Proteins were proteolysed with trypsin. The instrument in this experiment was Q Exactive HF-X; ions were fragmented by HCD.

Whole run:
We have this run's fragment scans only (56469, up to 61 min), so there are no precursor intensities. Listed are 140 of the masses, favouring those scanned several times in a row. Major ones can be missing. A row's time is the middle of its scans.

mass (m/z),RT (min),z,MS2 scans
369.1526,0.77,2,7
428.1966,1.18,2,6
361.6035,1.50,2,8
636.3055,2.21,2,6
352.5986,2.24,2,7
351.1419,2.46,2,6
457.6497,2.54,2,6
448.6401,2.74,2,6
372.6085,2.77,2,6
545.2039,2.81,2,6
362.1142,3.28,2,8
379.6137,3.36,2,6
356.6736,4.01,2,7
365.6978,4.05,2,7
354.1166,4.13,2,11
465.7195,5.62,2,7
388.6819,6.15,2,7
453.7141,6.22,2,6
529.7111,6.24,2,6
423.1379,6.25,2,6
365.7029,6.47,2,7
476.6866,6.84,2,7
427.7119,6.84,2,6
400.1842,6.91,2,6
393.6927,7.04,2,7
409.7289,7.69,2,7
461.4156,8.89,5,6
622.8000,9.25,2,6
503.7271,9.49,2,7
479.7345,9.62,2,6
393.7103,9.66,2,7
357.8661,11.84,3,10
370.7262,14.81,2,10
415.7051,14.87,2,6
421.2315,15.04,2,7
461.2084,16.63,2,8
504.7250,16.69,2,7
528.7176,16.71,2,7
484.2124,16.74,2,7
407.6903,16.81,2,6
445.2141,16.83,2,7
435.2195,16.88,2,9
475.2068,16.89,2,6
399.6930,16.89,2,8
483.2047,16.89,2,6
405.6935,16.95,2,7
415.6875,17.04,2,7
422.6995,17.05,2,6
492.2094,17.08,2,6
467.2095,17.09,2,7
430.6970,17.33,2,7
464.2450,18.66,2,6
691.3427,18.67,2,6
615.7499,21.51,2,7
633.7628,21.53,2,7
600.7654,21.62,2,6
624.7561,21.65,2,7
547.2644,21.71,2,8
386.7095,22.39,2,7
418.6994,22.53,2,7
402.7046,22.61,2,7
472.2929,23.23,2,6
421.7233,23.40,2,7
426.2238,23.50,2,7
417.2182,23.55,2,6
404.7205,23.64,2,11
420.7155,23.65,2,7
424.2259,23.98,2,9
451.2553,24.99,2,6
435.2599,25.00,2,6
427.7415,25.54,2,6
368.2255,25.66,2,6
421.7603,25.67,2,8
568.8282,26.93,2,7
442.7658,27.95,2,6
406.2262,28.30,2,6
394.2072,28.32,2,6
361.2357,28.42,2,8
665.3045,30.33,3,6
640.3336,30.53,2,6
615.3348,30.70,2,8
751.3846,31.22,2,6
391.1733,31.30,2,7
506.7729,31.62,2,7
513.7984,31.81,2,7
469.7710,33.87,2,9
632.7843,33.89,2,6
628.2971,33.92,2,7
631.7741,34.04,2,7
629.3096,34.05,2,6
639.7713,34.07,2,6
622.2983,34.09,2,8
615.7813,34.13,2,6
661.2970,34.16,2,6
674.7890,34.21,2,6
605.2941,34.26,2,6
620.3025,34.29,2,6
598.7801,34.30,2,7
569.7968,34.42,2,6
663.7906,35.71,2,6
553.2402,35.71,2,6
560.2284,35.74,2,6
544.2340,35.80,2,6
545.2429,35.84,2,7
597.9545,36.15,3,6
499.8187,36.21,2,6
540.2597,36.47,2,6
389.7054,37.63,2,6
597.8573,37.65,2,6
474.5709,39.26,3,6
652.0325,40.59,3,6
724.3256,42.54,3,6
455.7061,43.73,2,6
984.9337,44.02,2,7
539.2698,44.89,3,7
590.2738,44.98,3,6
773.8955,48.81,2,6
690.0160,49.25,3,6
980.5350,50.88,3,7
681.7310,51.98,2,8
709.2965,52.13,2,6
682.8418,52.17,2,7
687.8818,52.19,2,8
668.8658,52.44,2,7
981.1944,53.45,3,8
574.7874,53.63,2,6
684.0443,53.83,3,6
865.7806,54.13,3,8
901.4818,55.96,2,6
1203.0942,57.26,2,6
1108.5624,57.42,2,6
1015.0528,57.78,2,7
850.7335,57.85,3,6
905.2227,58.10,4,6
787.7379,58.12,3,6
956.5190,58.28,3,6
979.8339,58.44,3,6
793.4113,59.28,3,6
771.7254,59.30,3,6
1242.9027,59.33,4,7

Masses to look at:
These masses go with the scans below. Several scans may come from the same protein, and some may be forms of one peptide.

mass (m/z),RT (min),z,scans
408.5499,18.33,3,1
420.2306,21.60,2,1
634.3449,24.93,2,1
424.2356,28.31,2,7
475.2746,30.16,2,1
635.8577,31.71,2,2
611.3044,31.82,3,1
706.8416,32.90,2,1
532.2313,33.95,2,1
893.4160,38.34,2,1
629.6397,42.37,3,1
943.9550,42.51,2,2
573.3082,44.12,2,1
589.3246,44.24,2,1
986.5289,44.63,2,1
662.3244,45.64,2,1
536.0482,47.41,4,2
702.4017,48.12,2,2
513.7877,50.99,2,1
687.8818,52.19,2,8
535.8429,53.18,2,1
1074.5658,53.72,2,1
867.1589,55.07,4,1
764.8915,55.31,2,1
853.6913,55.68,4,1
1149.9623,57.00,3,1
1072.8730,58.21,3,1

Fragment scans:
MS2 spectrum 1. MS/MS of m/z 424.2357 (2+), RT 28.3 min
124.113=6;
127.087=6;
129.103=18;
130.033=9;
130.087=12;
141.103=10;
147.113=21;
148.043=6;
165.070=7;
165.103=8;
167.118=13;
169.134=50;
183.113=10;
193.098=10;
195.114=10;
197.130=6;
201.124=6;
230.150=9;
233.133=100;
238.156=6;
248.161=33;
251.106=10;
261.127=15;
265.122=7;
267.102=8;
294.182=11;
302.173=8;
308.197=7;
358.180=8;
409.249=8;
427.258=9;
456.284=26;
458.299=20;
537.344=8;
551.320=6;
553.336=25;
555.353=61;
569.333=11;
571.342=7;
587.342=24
Possible peptides:
* M(ox)LPETLK	0.85
Identified fragments: 147.11 y1 +K | 587.34 y5 | 261.13 b2 +M(ox)L | 358.18 b3 +P | 129.10 y1-H2O | 130.09 y1-NH3 | 569.33 y5-H2O | 197.13 b2-CH4SO | 294.18 b3-CH4SO | 233.13 a2

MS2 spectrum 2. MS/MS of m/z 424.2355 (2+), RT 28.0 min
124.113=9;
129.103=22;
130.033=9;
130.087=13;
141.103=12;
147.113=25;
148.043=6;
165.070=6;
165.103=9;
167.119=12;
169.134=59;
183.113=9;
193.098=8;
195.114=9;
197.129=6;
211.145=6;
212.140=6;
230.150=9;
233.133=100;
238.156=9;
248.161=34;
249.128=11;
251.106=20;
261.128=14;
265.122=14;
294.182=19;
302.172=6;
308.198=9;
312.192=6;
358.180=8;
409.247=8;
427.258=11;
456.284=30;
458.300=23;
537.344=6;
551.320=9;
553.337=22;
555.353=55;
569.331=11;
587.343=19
The same precursor as scan 1 and at about the same time. The peaks in common include that scan's b2, b3, y1 and y5.
Possible peptides:
* M(ox)LPETLK	0.95
Identified fragments: 147.11 y1 +K | 587.34 y5 | 261.13 b2 +M(ox)L | 358.18 b3 +P | 129.10 y1-H2O | 130.09 y1-NH3 | 569.33 y5-H2O | 197.13 b2-CH4SO | 294.18 b3-CH4SO | 233.13 a2

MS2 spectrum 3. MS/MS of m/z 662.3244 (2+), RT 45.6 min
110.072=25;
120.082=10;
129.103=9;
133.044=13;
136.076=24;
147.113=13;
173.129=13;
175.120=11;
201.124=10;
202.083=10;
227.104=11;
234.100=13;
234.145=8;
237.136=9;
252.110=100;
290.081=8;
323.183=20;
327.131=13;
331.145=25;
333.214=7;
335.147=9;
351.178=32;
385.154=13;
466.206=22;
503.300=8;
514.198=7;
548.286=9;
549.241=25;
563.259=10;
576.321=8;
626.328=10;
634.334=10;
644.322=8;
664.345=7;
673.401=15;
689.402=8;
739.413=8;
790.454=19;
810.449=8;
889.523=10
Possible peptides:
* (pyro)-QLC(cam)EALNDLHK	0.90
Identified fragments: 147.11 y1 +K | 626.33 y5 | 739.41 y6 +L | 810.45 y7 +A | 385.15 b3 +(pyro)-QLC(cam) | 514.20 b4 +E | 129.10 y1-H2O | 110.07 immonium H | 133.04 immonium C(cam)
Further peaks fit a co-eluting peptide: SNSM(ox)VTLGC(cam)LVK (2+, m/z 662.84): 202.08 b2 | 576.32 y5 | 689.40 y6 | 790.45 y7 | 889.52 y8

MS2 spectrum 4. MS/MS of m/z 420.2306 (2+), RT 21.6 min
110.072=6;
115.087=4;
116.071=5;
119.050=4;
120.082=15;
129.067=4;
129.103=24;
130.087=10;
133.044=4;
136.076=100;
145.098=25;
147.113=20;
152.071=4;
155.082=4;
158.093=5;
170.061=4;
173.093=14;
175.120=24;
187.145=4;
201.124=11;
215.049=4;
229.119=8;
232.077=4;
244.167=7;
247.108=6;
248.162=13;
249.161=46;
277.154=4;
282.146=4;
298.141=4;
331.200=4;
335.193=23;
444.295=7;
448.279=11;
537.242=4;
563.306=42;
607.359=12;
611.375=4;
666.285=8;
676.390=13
Possible peptides:
* YIDISTK	0.99
Identified fragments: 147.11 y1 +K | 248.16 y2 +T | 335.19 y3 +S | 448.28 y4 +I | 563.31 y5 +D | 676.39 y6 +I | 277.15 b2 +YI | 129.10 y1-H2O | 130.09 y1-NH3 | 249.16 a2 | 201.12 IS internal | 229.12 ID internal | 136.08 immonium Y

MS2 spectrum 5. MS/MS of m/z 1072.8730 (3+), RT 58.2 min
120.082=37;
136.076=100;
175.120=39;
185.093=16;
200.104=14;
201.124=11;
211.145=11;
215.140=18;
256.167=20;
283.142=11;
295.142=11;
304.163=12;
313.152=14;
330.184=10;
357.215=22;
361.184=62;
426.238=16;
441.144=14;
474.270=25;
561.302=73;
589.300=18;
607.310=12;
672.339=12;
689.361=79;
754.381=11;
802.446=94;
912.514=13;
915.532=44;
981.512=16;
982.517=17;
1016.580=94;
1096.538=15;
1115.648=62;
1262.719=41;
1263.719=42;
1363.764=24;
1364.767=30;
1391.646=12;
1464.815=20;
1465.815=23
Possible peptides:
* AALTSYFNLDMYYAQTTFVTLLQSLGER	0.99
Identified fragments: 175.12 y1 +R | 304.16 y2 +E | 361.18 y3 +G | 474.27 y4 +L | 561.30 y5 +S | 689.36 y6 +Q | 802.45 y7 +L | 915.53 y8 +L | 1016.58 y9 +T | 1115.65 y10 +V | 1262.72 y11 +F | 1363.76 y12 +T | 1464.82 y13 +T | 256.17 b3 +AAL | 357.22 b4 +T | 607.31 b6 +SY | 754.38 b7 +F | 981.51 b9 +NL | 1096.54 b10 +D | 672.34 y6-NH3 | 426.24 b5-H2O | 589.30 b6-H2O | 200.10 AQ internal | 201.12 VT internal | 215.14 LT internal | 120.08 immonium F | 136.08 immonium Y | 982.52 b9 M+1 | 1263.72 y11 M+1 | 1364.77 y12 M+1 | 1465.82 y13 M+1

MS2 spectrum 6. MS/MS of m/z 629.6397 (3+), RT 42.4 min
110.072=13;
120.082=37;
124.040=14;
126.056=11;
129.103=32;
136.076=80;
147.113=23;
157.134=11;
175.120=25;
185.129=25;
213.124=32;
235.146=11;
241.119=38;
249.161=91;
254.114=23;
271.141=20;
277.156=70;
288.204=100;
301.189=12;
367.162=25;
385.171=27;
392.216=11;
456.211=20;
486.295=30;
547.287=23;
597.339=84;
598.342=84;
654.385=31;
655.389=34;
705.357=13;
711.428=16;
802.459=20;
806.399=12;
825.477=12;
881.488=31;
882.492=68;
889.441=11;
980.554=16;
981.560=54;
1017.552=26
Possible peptides:
* (ac)-TQINFNASYTSASTPSR	0.90
Identified fragments: 175.12 y1 +R | 547.29 y5 | 705.36 y7 +SA | 806.40 y8 +T | 254.11 b2-H2O | 120.08 immonium F | 136.08 immonium Y

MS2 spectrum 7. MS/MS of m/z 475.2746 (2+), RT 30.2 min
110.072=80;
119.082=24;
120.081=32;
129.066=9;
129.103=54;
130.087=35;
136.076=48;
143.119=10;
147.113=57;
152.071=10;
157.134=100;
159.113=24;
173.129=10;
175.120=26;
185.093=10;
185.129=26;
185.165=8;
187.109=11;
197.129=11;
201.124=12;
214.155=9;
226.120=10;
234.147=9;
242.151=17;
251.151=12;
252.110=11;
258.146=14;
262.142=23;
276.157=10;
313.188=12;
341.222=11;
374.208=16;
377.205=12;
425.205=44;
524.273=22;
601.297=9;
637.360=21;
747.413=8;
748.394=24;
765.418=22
Possible peptides:
* AIQLVYDK	0.99
Identified fragments: 147.11 y1 +K | 262.14 y2 +D | 425.21 y3 +Y | 524.27 y4 +V | 637.36 y5 +L | 765.42 y6 +Q | 185.13 b2 +AI | 313.19 b3 +Q | 129.10 y1-H2O | 130.09 y1-NH3 | 747.41 y6-H2O | 748.39 y6-NH3 | 374.21 y6-H2O^2 | 157.13 a2 | 214.16 IQ-CO internal | 242.15 IQ internal | 341.22 QLV internal | 136.08 immonium Y

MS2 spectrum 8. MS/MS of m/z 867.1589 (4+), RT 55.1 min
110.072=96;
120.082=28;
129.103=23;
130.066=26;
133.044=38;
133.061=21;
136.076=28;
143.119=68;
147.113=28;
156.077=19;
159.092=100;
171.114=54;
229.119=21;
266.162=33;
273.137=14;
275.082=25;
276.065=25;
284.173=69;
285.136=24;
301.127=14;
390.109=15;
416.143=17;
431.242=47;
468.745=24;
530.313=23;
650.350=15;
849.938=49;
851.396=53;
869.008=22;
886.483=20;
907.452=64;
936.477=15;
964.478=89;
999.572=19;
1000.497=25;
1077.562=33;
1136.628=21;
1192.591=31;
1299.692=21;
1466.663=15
Possible peptides:
* GLEIAHDDILDC(cam)NWDGDQVYHLNEIVFHK	0.90
Identified fragments: 147.11 y1 +K | 284.17 y2 +H | 431.24 y3 +F | 530.31 y4 +V | 886.48 y7 +NEI | 999.57 y8 +L | 1136.63 y9 +H | 1299.69 y10 +Y | 650.35 y10^2 | 849.94 y14^2 | 907.45 y15^2 +D | 1000.50 y16^2 +W | 171.11 b2 +GL | 851.40 b8 | 964.48 b9 +I | 1077.56 b10 +L | 1192.59 b11 +D | 1466.66 b13 +C(cam)N | 129.10 y1-H2O | 266.16 y2-H2O | 143.12 a2 | 229.12 DI internal | 275.08 C(cam)N internal | 276.07 DC(cam) internal | 285.14 FH internal | 390.11 DC(cam)N internal | 416.14 DGDQ internal | 110.07 immonium H | 120.08 immonium F | 133.04 immonium C(cam) | 136.08 immonium Y | 159.09 immonium W

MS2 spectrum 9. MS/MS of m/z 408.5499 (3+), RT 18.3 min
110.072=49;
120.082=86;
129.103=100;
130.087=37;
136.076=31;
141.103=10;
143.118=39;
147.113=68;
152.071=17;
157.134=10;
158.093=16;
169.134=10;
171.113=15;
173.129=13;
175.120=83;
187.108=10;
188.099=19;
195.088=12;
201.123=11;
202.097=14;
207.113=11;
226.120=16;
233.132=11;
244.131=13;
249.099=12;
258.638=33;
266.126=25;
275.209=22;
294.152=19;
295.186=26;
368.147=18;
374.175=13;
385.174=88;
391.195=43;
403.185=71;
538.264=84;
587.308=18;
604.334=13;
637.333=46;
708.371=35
Possible peptides:
* HQHLAVFSER	0.99
Identified fragments: 175.12 y1 +R | 391.20 y3 +SE | 538.26 y4 +F | 637.33 y5 +V | 708.37 y6 +A | 266.13 b2 +HQ | 403.19 b3 +H | 202.10 b3^2 | 258.64 b4^2 +L | 587.31 b5 +A | 158.09 y1-NH3 | 249.10 b2-NH3 | 385.17 b3-H2O | 143.12 AV-CO internal | 171.11 AV internal | 110.07 immonium H | 120.08 immonium F

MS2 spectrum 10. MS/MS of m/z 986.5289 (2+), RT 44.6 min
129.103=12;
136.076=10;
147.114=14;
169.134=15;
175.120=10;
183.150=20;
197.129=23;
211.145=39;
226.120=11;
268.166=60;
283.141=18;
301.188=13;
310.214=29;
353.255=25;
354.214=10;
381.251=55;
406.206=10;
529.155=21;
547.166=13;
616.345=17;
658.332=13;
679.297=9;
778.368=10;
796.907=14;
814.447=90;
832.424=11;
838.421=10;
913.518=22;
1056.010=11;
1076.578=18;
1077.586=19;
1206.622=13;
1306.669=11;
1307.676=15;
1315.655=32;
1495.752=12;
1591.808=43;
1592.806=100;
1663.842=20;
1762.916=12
Possible peptides:
* LPVAPSTTEYVPTPISGSR	0.99
Identified fragments: 175.12 y1 +R | 406.21 y4 +SGS | 616.35 y6 +PI | 814.45 y8 +PT | 913.52 y9 +V | 1076.58 y10 +Y | 1306.67 y12 +TE | 1591.81 y15 +PST | 211.15 b2 +LP | 310.21 b3 +V | 381.25 b4 +A | 183.15 a2 | 353.26 a4 | 169.13 PV-CO internal | 197.13 PV internal | 268.17 PVA internal | 679.30 PSTTEY internal | 136.08 immonium Y | 1077.59 y10 M+1 | 1307.68 y12 M+1

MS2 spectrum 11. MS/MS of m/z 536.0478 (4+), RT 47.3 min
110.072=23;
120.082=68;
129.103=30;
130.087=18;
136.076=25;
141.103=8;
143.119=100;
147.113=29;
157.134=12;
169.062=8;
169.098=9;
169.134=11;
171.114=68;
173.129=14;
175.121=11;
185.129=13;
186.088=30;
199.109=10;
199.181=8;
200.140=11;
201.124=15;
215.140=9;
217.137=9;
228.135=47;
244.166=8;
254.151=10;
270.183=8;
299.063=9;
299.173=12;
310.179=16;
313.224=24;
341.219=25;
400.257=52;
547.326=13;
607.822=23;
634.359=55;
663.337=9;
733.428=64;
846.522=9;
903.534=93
Possible peptides:
* ANILAVFPTPAYSHHIVYK	0.90
Identified fragments: 147.11 y1 +K | 310.18 y2 +Y | 607.82 y10^2 | 186.09 b2 +AN | 299.17 b3 +I | 129.10 y1-H2O | 130.09 y1-NH3 | 169.06 b2-NH3 | 341.22 NIL internal | 110.07 immonium H | 120.08 immonium F | 136.08 immonium Y

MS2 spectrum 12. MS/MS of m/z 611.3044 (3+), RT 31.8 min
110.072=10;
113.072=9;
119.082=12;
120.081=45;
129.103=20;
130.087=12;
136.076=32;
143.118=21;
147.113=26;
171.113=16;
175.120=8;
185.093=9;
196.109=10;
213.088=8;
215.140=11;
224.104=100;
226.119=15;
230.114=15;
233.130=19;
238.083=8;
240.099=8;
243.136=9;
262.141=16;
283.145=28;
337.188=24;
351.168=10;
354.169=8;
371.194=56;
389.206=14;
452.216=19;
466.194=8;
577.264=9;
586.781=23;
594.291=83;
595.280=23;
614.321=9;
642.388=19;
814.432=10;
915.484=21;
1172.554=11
Possible peptides:
* AVTQPYPGAFC(cam)AVGEHK	0.60
Identified fragments: 147.11 y1 +K | 1172.55 y11 | 586.78 y11^2 | 171.11 b2 +AV | 129.10 y1-H2O | 130.09 y1-NH3 | 452.22 y4-H2O | 143.12 a2 | 226.12 PGA internal | 110.07 immonium H | 120.08 immonium F | 136.08 immonium Y

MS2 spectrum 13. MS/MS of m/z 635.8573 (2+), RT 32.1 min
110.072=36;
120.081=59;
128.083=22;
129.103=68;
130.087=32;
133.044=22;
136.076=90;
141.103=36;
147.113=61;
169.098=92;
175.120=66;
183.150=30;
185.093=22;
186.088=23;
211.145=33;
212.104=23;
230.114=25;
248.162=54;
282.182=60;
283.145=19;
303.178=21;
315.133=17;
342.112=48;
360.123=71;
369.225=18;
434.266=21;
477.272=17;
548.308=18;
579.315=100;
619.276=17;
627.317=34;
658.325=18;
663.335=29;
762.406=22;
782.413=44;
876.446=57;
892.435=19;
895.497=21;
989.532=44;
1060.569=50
Possible peptides:
* IPAINVNDSVTK	0.99
Identified fragments: 147.11 y1 +K | 248.16 y2 +T | 434.27 y4 +SV | 663.34 y6 +ND | 762.41 y7 +V | 876.45 y8 +N | 989.53 y9 +I | 1060.57 y10 +A | 579.32 y11^2 +P | 211.15 b2 +IP | 282.18 b3 +A | 129.10 y1-H2O | 130.09 y1-NH3 | 183.15 a2

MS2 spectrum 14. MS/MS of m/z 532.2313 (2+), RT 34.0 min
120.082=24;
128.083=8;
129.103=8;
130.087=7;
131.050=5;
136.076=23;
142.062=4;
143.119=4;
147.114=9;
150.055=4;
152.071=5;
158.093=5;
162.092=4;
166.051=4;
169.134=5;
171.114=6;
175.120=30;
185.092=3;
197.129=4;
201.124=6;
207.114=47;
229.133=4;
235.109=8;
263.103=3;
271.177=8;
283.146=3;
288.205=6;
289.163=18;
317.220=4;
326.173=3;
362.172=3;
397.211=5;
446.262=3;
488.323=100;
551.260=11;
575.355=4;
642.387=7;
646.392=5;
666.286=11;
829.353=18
Possible peptides:
* SFYDFDNR	0.98
Identified fragments: 175.12 y1 +R | 289.16 y2 +N | 551.26 y4 +FD | 666.29 y5 +D | 829.35 y6 +Y | 235.11 b2 +SF | 158.09 y1-NH3 | 207.11 a2 | 263.10 DF internal | 120.08 immonium F | 136.08 immonium Y

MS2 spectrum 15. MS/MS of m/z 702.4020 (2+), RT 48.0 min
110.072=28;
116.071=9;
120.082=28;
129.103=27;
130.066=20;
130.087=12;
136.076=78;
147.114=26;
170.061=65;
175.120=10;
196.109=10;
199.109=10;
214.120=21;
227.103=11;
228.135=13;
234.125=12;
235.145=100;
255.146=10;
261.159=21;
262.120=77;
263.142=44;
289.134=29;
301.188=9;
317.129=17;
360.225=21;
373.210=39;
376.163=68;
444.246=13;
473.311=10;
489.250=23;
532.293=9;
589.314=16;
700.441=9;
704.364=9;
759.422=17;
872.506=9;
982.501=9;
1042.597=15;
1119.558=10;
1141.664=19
Possible peptides:
* YVVDNLNLIVNK	0.99
Identified fragments: 147.11 y1 +K | 261.16 y2 +N | 360.23 y3 +V | 473.31 y4 +I | 700.44 y6 +NL | 1042.60 y9 +DNL | 1141.66 y10 +V | 263.14 b2 +YV | 704.36 b6 | 129.10 y1-H2O | 130.09 y1-NH3 | 235.15 a2 | 136.08 immonium Y

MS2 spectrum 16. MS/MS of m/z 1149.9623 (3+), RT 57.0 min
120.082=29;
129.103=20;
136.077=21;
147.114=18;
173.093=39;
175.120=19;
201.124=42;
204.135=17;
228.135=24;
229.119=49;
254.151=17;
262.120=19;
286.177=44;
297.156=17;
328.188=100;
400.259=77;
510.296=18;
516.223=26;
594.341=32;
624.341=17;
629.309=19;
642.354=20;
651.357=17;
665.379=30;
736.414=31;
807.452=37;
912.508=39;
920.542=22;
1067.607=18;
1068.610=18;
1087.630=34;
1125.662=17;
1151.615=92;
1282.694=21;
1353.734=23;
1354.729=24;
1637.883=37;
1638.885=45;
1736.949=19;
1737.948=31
Possible peptides:
* LDVLNSLSQIC(cam)NQLIVGGGIANTFLAAAGHPVGK	0.90
Identified fragments: 147.11 y1 +K | 204.14 y2 +G | 400.26 y4 +PV | 594.34 y6 +GH | 665.38 y7 +A | 736.41 y8 +A | 807.45 y9 +A | 920.54 y10 +L | 1067.61 y11 +F | 1282.69 y13 +NT | 1353.73 y14 +A | 1637.88 y18 | 1736.95 y19 +V | 229.12 b2 +LD | 328.19 b3 +V | 642.35 b6 +LNS | 129.10 y1-H2O | 286.18 y3-NH3 | 624.34 b6-H2O | 201.12 a2 | 228.14 LN internal | 254.15 PVG internal | 516.22 QIC(cam)N internal | 120.08 immonium F | 1068.61 y11 M+1 | 1354.73 y14 M+1 | 1638.89 y18 M+1 | 1737.95 y19 M+1

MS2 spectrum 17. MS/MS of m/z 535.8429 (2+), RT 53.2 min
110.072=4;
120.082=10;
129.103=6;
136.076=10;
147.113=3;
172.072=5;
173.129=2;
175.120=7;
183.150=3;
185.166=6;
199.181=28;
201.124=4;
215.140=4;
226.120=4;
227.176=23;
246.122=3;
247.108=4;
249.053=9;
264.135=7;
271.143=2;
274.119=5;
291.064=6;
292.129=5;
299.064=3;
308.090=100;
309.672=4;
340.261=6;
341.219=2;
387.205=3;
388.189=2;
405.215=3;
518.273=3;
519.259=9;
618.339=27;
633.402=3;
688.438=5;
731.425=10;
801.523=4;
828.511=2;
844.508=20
Possible peptides:
* LIILPQAFR	0.98
Identified fragments: 175.12 y1 +R | 618.34 y5 | 309.67 y5^2 | 731.43 y6 +L | 844.51 y7 +I | 227.18 b2 +LI | 340.26 b3 +I | 199.18 a2 | 120.08 immonium F

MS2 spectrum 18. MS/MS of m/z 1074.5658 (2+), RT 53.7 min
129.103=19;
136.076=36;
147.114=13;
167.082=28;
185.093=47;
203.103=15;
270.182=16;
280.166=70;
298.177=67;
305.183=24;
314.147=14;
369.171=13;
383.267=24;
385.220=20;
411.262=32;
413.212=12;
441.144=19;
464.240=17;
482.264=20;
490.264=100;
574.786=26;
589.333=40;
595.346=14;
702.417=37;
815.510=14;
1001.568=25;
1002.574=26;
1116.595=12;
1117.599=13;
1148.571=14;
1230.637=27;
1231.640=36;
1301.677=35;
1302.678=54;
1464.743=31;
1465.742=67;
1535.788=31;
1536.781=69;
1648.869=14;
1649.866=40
Possible peptides:
* TTPSIIAYANDGEILVGQSAK	0.99
Identified fragments: 147.11 y1 +K | 305.18 y3 +SA | 490.26 y5 +GQ | 589.33 y6 +V | 702.42 y7 +L | 815.51 y8 +I | 1001.57 y10 +GE | 1116.60 y11 +D | 1230.64 y12 +N | 1301.68 y13 +A | 1464.74 y14 +Y | 1535.79 y15 +A | 1648.87 y16 +I | 203.10 b2 +TT | 129.10 y1-H2O | 185.09 b2-H2O | 482.26 b5-H2O | 595.35 b6-H2O | 270.18 LVG internal | 280.17 PSI-H2O internal | 298.18 PSI internal | 383.27 ILVG internal | 411.26 PSII internal | 136.08 immonium Y | 1002.57 y10 M+1 | 1117.60 y11 M+1 | 1231.64 y12 M+1 | 1302.68 y13 M+1

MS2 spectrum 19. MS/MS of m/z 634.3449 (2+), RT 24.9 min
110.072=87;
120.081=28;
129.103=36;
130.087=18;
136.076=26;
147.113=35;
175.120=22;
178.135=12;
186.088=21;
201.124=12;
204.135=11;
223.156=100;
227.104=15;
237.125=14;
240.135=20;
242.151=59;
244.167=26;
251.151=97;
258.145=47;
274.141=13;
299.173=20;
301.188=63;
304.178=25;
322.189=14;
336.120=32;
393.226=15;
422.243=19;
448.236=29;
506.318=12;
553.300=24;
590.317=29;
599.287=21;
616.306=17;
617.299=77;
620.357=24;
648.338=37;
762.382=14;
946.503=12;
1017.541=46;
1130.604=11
Possible peptides:
* HLAAINPEFQK	0.99
Identified fragments: 147.11 y1 +K | 422.24 y3 +FQ | 648.34 y5 +PE | 762.38 y6 +N | 946.50 y8 +AI | 1017.54 y9 +A | 251.15 b2 +HL | 322.19 b3 +A | 393.23 b4 +A | 620.36 b6 +IN | 129.10 y1-H2O | 130.09 y1-NH3 | 258.15 y2-NH3 | 304.18 b3-H2O | 223.16 a2 | 227.10 PE internal | 299.17 AIN internal | 110.07 immonium H | 120.08 immonium F

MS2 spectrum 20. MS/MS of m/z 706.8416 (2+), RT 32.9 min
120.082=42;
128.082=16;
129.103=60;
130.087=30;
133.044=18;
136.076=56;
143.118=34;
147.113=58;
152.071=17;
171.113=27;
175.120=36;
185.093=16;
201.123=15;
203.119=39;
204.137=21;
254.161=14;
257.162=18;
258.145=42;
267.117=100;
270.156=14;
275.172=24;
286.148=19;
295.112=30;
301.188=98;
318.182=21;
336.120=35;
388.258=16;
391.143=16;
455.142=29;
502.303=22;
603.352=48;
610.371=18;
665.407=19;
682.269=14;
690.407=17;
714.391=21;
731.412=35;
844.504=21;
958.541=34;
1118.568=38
Possible peptides:
* M(ox)FC(cam)NLQTNLQK	0.99
Identified fragments: 147.11 y1 +K | 275.17 y2 +Q | 388.26 y3 +L | 502.30 y4 +N | 603.35 y5 +T | 731.41 y6 +Q | 844.50 y7 +L | 958.54 y8 +N | 1118.57 y9 +C(cam) | 295.11 b2 +M(ox)F | 455.14 b3 +C(cam) | 682.27 b5 +NL | 129.10 y1-H2O | 130.09 y1-NH3 | 257.16 y2-H2O | 258.15 y2-NH3 | 714.39 y6-NH3 | 391.14 b3-CH4SO | 267.12 a2 | 120.08 immonium F | 133.04 immonium C(cam)

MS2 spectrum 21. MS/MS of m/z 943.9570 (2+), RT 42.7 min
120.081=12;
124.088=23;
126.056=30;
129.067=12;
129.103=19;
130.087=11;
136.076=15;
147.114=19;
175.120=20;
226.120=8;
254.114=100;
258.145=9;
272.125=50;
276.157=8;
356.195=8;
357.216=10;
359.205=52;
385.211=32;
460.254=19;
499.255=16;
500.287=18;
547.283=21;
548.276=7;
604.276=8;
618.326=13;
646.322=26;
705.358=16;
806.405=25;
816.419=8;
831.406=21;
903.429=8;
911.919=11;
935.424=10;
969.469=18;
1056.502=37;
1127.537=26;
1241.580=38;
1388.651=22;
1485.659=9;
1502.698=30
The same neutral mass as scan 6, at another charge and at about the same time. Shared peaks include that scan's y1, y5, y7 and y8.
Possible peptides:
* (ac)-TQINFNASYTSASTPSR	0.99
Identified fragments: 175.12 y1 +R | 359.21 y3 +PS | 460.25 y4 +T | 547.28 y5 +S | 618.33 y6 +A | 705.36 y7 +S | 806.41 y8 +T | 969.47 y9 +Y | 1056.50 y10 +S | 1127.54 y11 +A | 1241.58 y12 +N | 1388.65 y13 +F | 1502.70 y14 +N | 272.13 b2 +(ac)-TQ | 385.21 b3 +I | 499.26 b4 +N | 646.32 b5 +F | 831.41 b7 +NA | 1485.66 y14-NH3 | 254.11 b2-H2O | 357.22 a3 | 356.20 QIN internal | 120.08 immonium F | 136.08 immonium Y

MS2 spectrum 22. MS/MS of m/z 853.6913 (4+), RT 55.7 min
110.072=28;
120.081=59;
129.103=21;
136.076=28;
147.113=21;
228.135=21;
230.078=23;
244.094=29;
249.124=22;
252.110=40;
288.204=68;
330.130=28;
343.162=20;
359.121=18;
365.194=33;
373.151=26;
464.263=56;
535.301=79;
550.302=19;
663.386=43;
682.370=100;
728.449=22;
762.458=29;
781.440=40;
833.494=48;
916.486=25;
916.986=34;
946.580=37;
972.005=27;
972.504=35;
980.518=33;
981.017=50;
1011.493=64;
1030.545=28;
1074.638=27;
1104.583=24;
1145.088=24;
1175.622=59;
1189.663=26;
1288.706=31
Possible peptides:
* HNLVAFVDDLNDVQDDSLLIAFNDRPTNLK	0.90
Identified fragments: 147.11 y1 +K | 728.45 y6 | 1104.58 y9 +FND | 1175.62 y10 +A | 1288.71 y11 +I | 916.49 y16^2 | 980.52 y17^2 +Q | 252.11 b2 +HN | 365.19 b3 +L | 464.26 b4 +V | 535.30 b5 +A | 682.37 b6 +F | 781.44 b7 +V | 1011.49 b9 +DD | 129.10 y1-H2O | 972.01 y17-NH3^2 | 228.14 NL internal | 230.08 ND internal | 244.09 QD internal | 330.13 VDD internal | 343.16 DLN internal | 359.12 QDD internal | 110.07 immonium H | 120.08 immonium F | 916.99 y16^2 M+1 | 972.50 y17-NH3^2 M+1 | 981.02 y17^2 M+1

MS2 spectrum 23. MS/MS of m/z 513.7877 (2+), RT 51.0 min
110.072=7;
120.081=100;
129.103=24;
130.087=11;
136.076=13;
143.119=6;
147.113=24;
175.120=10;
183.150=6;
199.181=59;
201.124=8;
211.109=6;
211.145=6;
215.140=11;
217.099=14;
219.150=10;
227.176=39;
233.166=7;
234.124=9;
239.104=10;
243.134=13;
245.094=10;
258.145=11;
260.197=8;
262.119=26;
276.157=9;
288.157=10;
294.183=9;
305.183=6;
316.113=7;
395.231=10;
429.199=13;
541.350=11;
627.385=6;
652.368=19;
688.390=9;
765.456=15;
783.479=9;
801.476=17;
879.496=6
Possible peptides:
* FNLGSITFK	0.99
Identified fragments: 147.11 y1 +K | 294.18 y2 +F | 395.23 y3 +T | 652.37 y6 +GSI | 765.46 y7 +L | 879.50 y8 +N | 262.12 b2 +FN | 129.10 y1-H2O | 130.09 y1-NH3 | 245.09 b2-NH3 | 234.12 a2 | 258.15 LGS internal | 120.08 immonium F

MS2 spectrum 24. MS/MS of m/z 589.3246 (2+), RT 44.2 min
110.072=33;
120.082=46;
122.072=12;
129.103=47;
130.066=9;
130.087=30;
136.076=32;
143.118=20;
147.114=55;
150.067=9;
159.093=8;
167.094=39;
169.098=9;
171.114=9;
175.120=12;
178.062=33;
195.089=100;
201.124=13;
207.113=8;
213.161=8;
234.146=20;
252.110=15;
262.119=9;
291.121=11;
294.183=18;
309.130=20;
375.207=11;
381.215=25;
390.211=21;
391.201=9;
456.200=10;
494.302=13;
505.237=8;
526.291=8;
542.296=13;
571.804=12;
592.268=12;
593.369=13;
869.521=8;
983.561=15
Possible peptides: no confident match

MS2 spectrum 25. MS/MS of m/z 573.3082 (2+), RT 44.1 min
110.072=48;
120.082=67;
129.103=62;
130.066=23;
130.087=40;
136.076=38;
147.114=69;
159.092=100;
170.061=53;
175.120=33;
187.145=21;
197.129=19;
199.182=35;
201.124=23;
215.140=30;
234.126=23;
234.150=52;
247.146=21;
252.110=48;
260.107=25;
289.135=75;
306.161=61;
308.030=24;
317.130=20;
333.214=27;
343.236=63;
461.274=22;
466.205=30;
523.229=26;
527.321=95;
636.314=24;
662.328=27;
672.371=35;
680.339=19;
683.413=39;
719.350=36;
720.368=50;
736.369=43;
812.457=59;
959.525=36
Possible peptides:
* WFEGVPSPVK	0.99
Identified fragments: 147.11 y1 +K | 343.24 y3 +PV | 527.32 y5 +PS | 683.41 y7 +GV | 812.46 y8 +E | 959.53 y9 +F | 129.10 y1-H2O | 130.09 y1-NH3 | 306.16 a2 | 120.08 immonium F | 159.09 immonium W

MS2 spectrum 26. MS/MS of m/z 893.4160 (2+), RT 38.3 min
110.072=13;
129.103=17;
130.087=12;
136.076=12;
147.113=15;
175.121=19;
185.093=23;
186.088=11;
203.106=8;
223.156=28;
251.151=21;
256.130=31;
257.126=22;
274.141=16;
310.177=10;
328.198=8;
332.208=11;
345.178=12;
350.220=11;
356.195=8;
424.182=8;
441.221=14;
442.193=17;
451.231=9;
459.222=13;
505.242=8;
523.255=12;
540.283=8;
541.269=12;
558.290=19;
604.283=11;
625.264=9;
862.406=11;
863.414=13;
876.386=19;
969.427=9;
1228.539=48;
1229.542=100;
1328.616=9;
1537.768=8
Possible peptides:
* TTAANVPYSNYYMYK	0.99
Identified fragments: 147.11 y1 +K | 310.18 y2 +Y | 441.22 y3 +M | 604.28 y4 +Y | 1228.54 y9 | 203.11 b2 +TT | 274.14 b3 +A | 345.18 b4 +A | 459.22 b5 +N | 558.29 b6 +V | 129.10 y1-H2O | 130.09 y1-NH3 | 185.09 b2-H2O | 256.13 b3-H2O | 442.19 b5-NH3 | 540.28 b6-H2O | 541.27 b6-NH3 | 186.09 AN internal | 257.13 AAN internal | 356.20 AANV internal | 625.26 PYSNY internal | 136.08 immonium Y

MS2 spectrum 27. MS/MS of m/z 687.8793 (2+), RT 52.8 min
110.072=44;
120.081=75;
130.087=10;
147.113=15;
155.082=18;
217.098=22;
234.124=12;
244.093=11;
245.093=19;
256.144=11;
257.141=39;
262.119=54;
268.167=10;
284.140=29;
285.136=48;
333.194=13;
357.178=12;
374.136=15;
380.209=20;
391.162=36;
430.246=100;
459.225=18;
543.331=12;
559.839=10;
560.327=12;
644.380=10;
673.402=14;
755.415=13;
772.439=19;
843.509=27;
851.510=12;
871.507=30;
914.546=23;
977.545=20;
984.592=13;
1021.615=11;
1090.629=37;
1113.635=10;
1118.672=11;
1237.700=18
Possible peptides:
* FNELVQTLPWK	0.99
Identified fragments: 147.11 y1 +K | 333.19 y2 +W | 430.25 y3 +P | 543.33 y4 +L | 644.38 y5 +T | 772.44 y6 +Q | 871.51 y7 +V | 984.59 y8 +L | 1113.64 y9 +E | 262.12 b2 +FN | 391.16 b3 +E | 130.09 y1-NH3 | 755.42 y6-NH3 | 245.09 b2-NH3 | 374.14 b3-NH3 | 234.12 a2 | 244.09 NE internal | 256.14 PW-CO internal | 284.14 PW internal | 357.18 NEL internal | 120.08 immonium F

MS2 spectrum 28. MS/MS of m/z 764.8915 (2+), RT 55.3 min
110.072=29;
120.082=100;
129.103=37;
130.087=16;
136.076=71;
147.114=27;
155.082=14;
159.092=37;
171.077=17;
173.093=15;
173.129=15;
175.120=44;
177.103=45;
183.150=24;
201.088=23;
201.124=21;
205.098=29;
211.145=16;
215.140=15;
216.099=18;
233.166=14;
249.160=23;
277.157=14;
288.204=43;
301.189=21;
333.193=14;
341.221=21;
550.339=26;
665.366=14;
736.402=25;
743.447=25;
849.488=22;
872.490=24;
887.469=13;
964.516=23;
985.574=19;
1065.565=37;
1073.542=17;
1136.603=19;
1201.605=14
Possible peptides:
* GFSTATDLADYLVR	0.99
Identified fragments: 175.12 y1 +R | 550.34 y4 +YLV | 665.37 y5 +D | 736.40 y6 +A | 849.49 y7 +L | 964.52 y8 +D | 1065.57 y9 +T | 1136.60 y10 +A | 205.10 b2 +GF | 177.10 a2 | 155.08 TA-H2O internal | 173.09 TA internal | 249.16 YL-CO internal | 277.16 YL internal | 120.08 immonium F | 136.08 immonium Y

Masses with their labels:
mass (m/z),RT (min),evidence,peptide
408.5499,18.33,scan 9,HQHLAVFSER
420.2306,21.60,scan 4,YIDISTK
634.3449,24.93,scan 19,HLAAINPEFQK
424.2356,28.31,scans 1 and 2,M(ox)LPETLK
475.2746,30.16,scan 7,AIQLVYDK
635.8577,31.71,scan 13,IPAINVNDSVTK
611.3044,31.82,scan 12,AVTQPYPGAFC(cam)AVGEHK (uncertain)
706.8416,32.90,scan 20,M(ox)FC(cam)NLQTNLQK
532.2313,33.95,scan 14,SFYDFDNR
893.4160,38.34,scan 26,TTAANVPYSNYYMYK
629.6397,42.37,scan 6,(ac)-TQINFNASYTSASTPSR
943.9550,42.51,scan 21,(ac)-TQINFNASYTSASTPSR
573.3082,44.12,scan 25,WFEGVPSPVK
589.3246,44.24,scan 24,unknown
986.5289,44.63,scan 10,LPVAPSTTEYVPTPISGSR
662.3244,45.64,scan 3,(pyro)-QLC(cam)EALNDLHK
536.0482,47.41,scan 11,ANILAVFPTPAYSHHIVYK
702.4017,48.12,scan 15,YVVDNLNLIVNK
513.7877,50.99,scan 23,FNLGSITFK
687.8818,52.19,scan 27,FNELVQTLPWK
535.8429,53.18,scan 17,LIILPQAFR
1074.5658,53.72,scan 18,TTPSIIAYANDGEILVGQSAK
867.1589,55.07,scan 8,GLEIAHDDILDC(cam)NWDGDQVYHLNEIVFHK
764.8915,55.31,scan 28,GFSTATDLADYLVR
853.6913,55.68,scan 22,HNLVAFVDDLNDVQDDSLLIAFNDRPTNLK
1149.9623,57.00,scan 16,LDVLNSLSQIC(cam)NQLIVGGGIANTFLAAAGHPVGK
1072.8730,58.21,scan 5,AALTSYFNLDMYYAQTTFVTLLQSLGER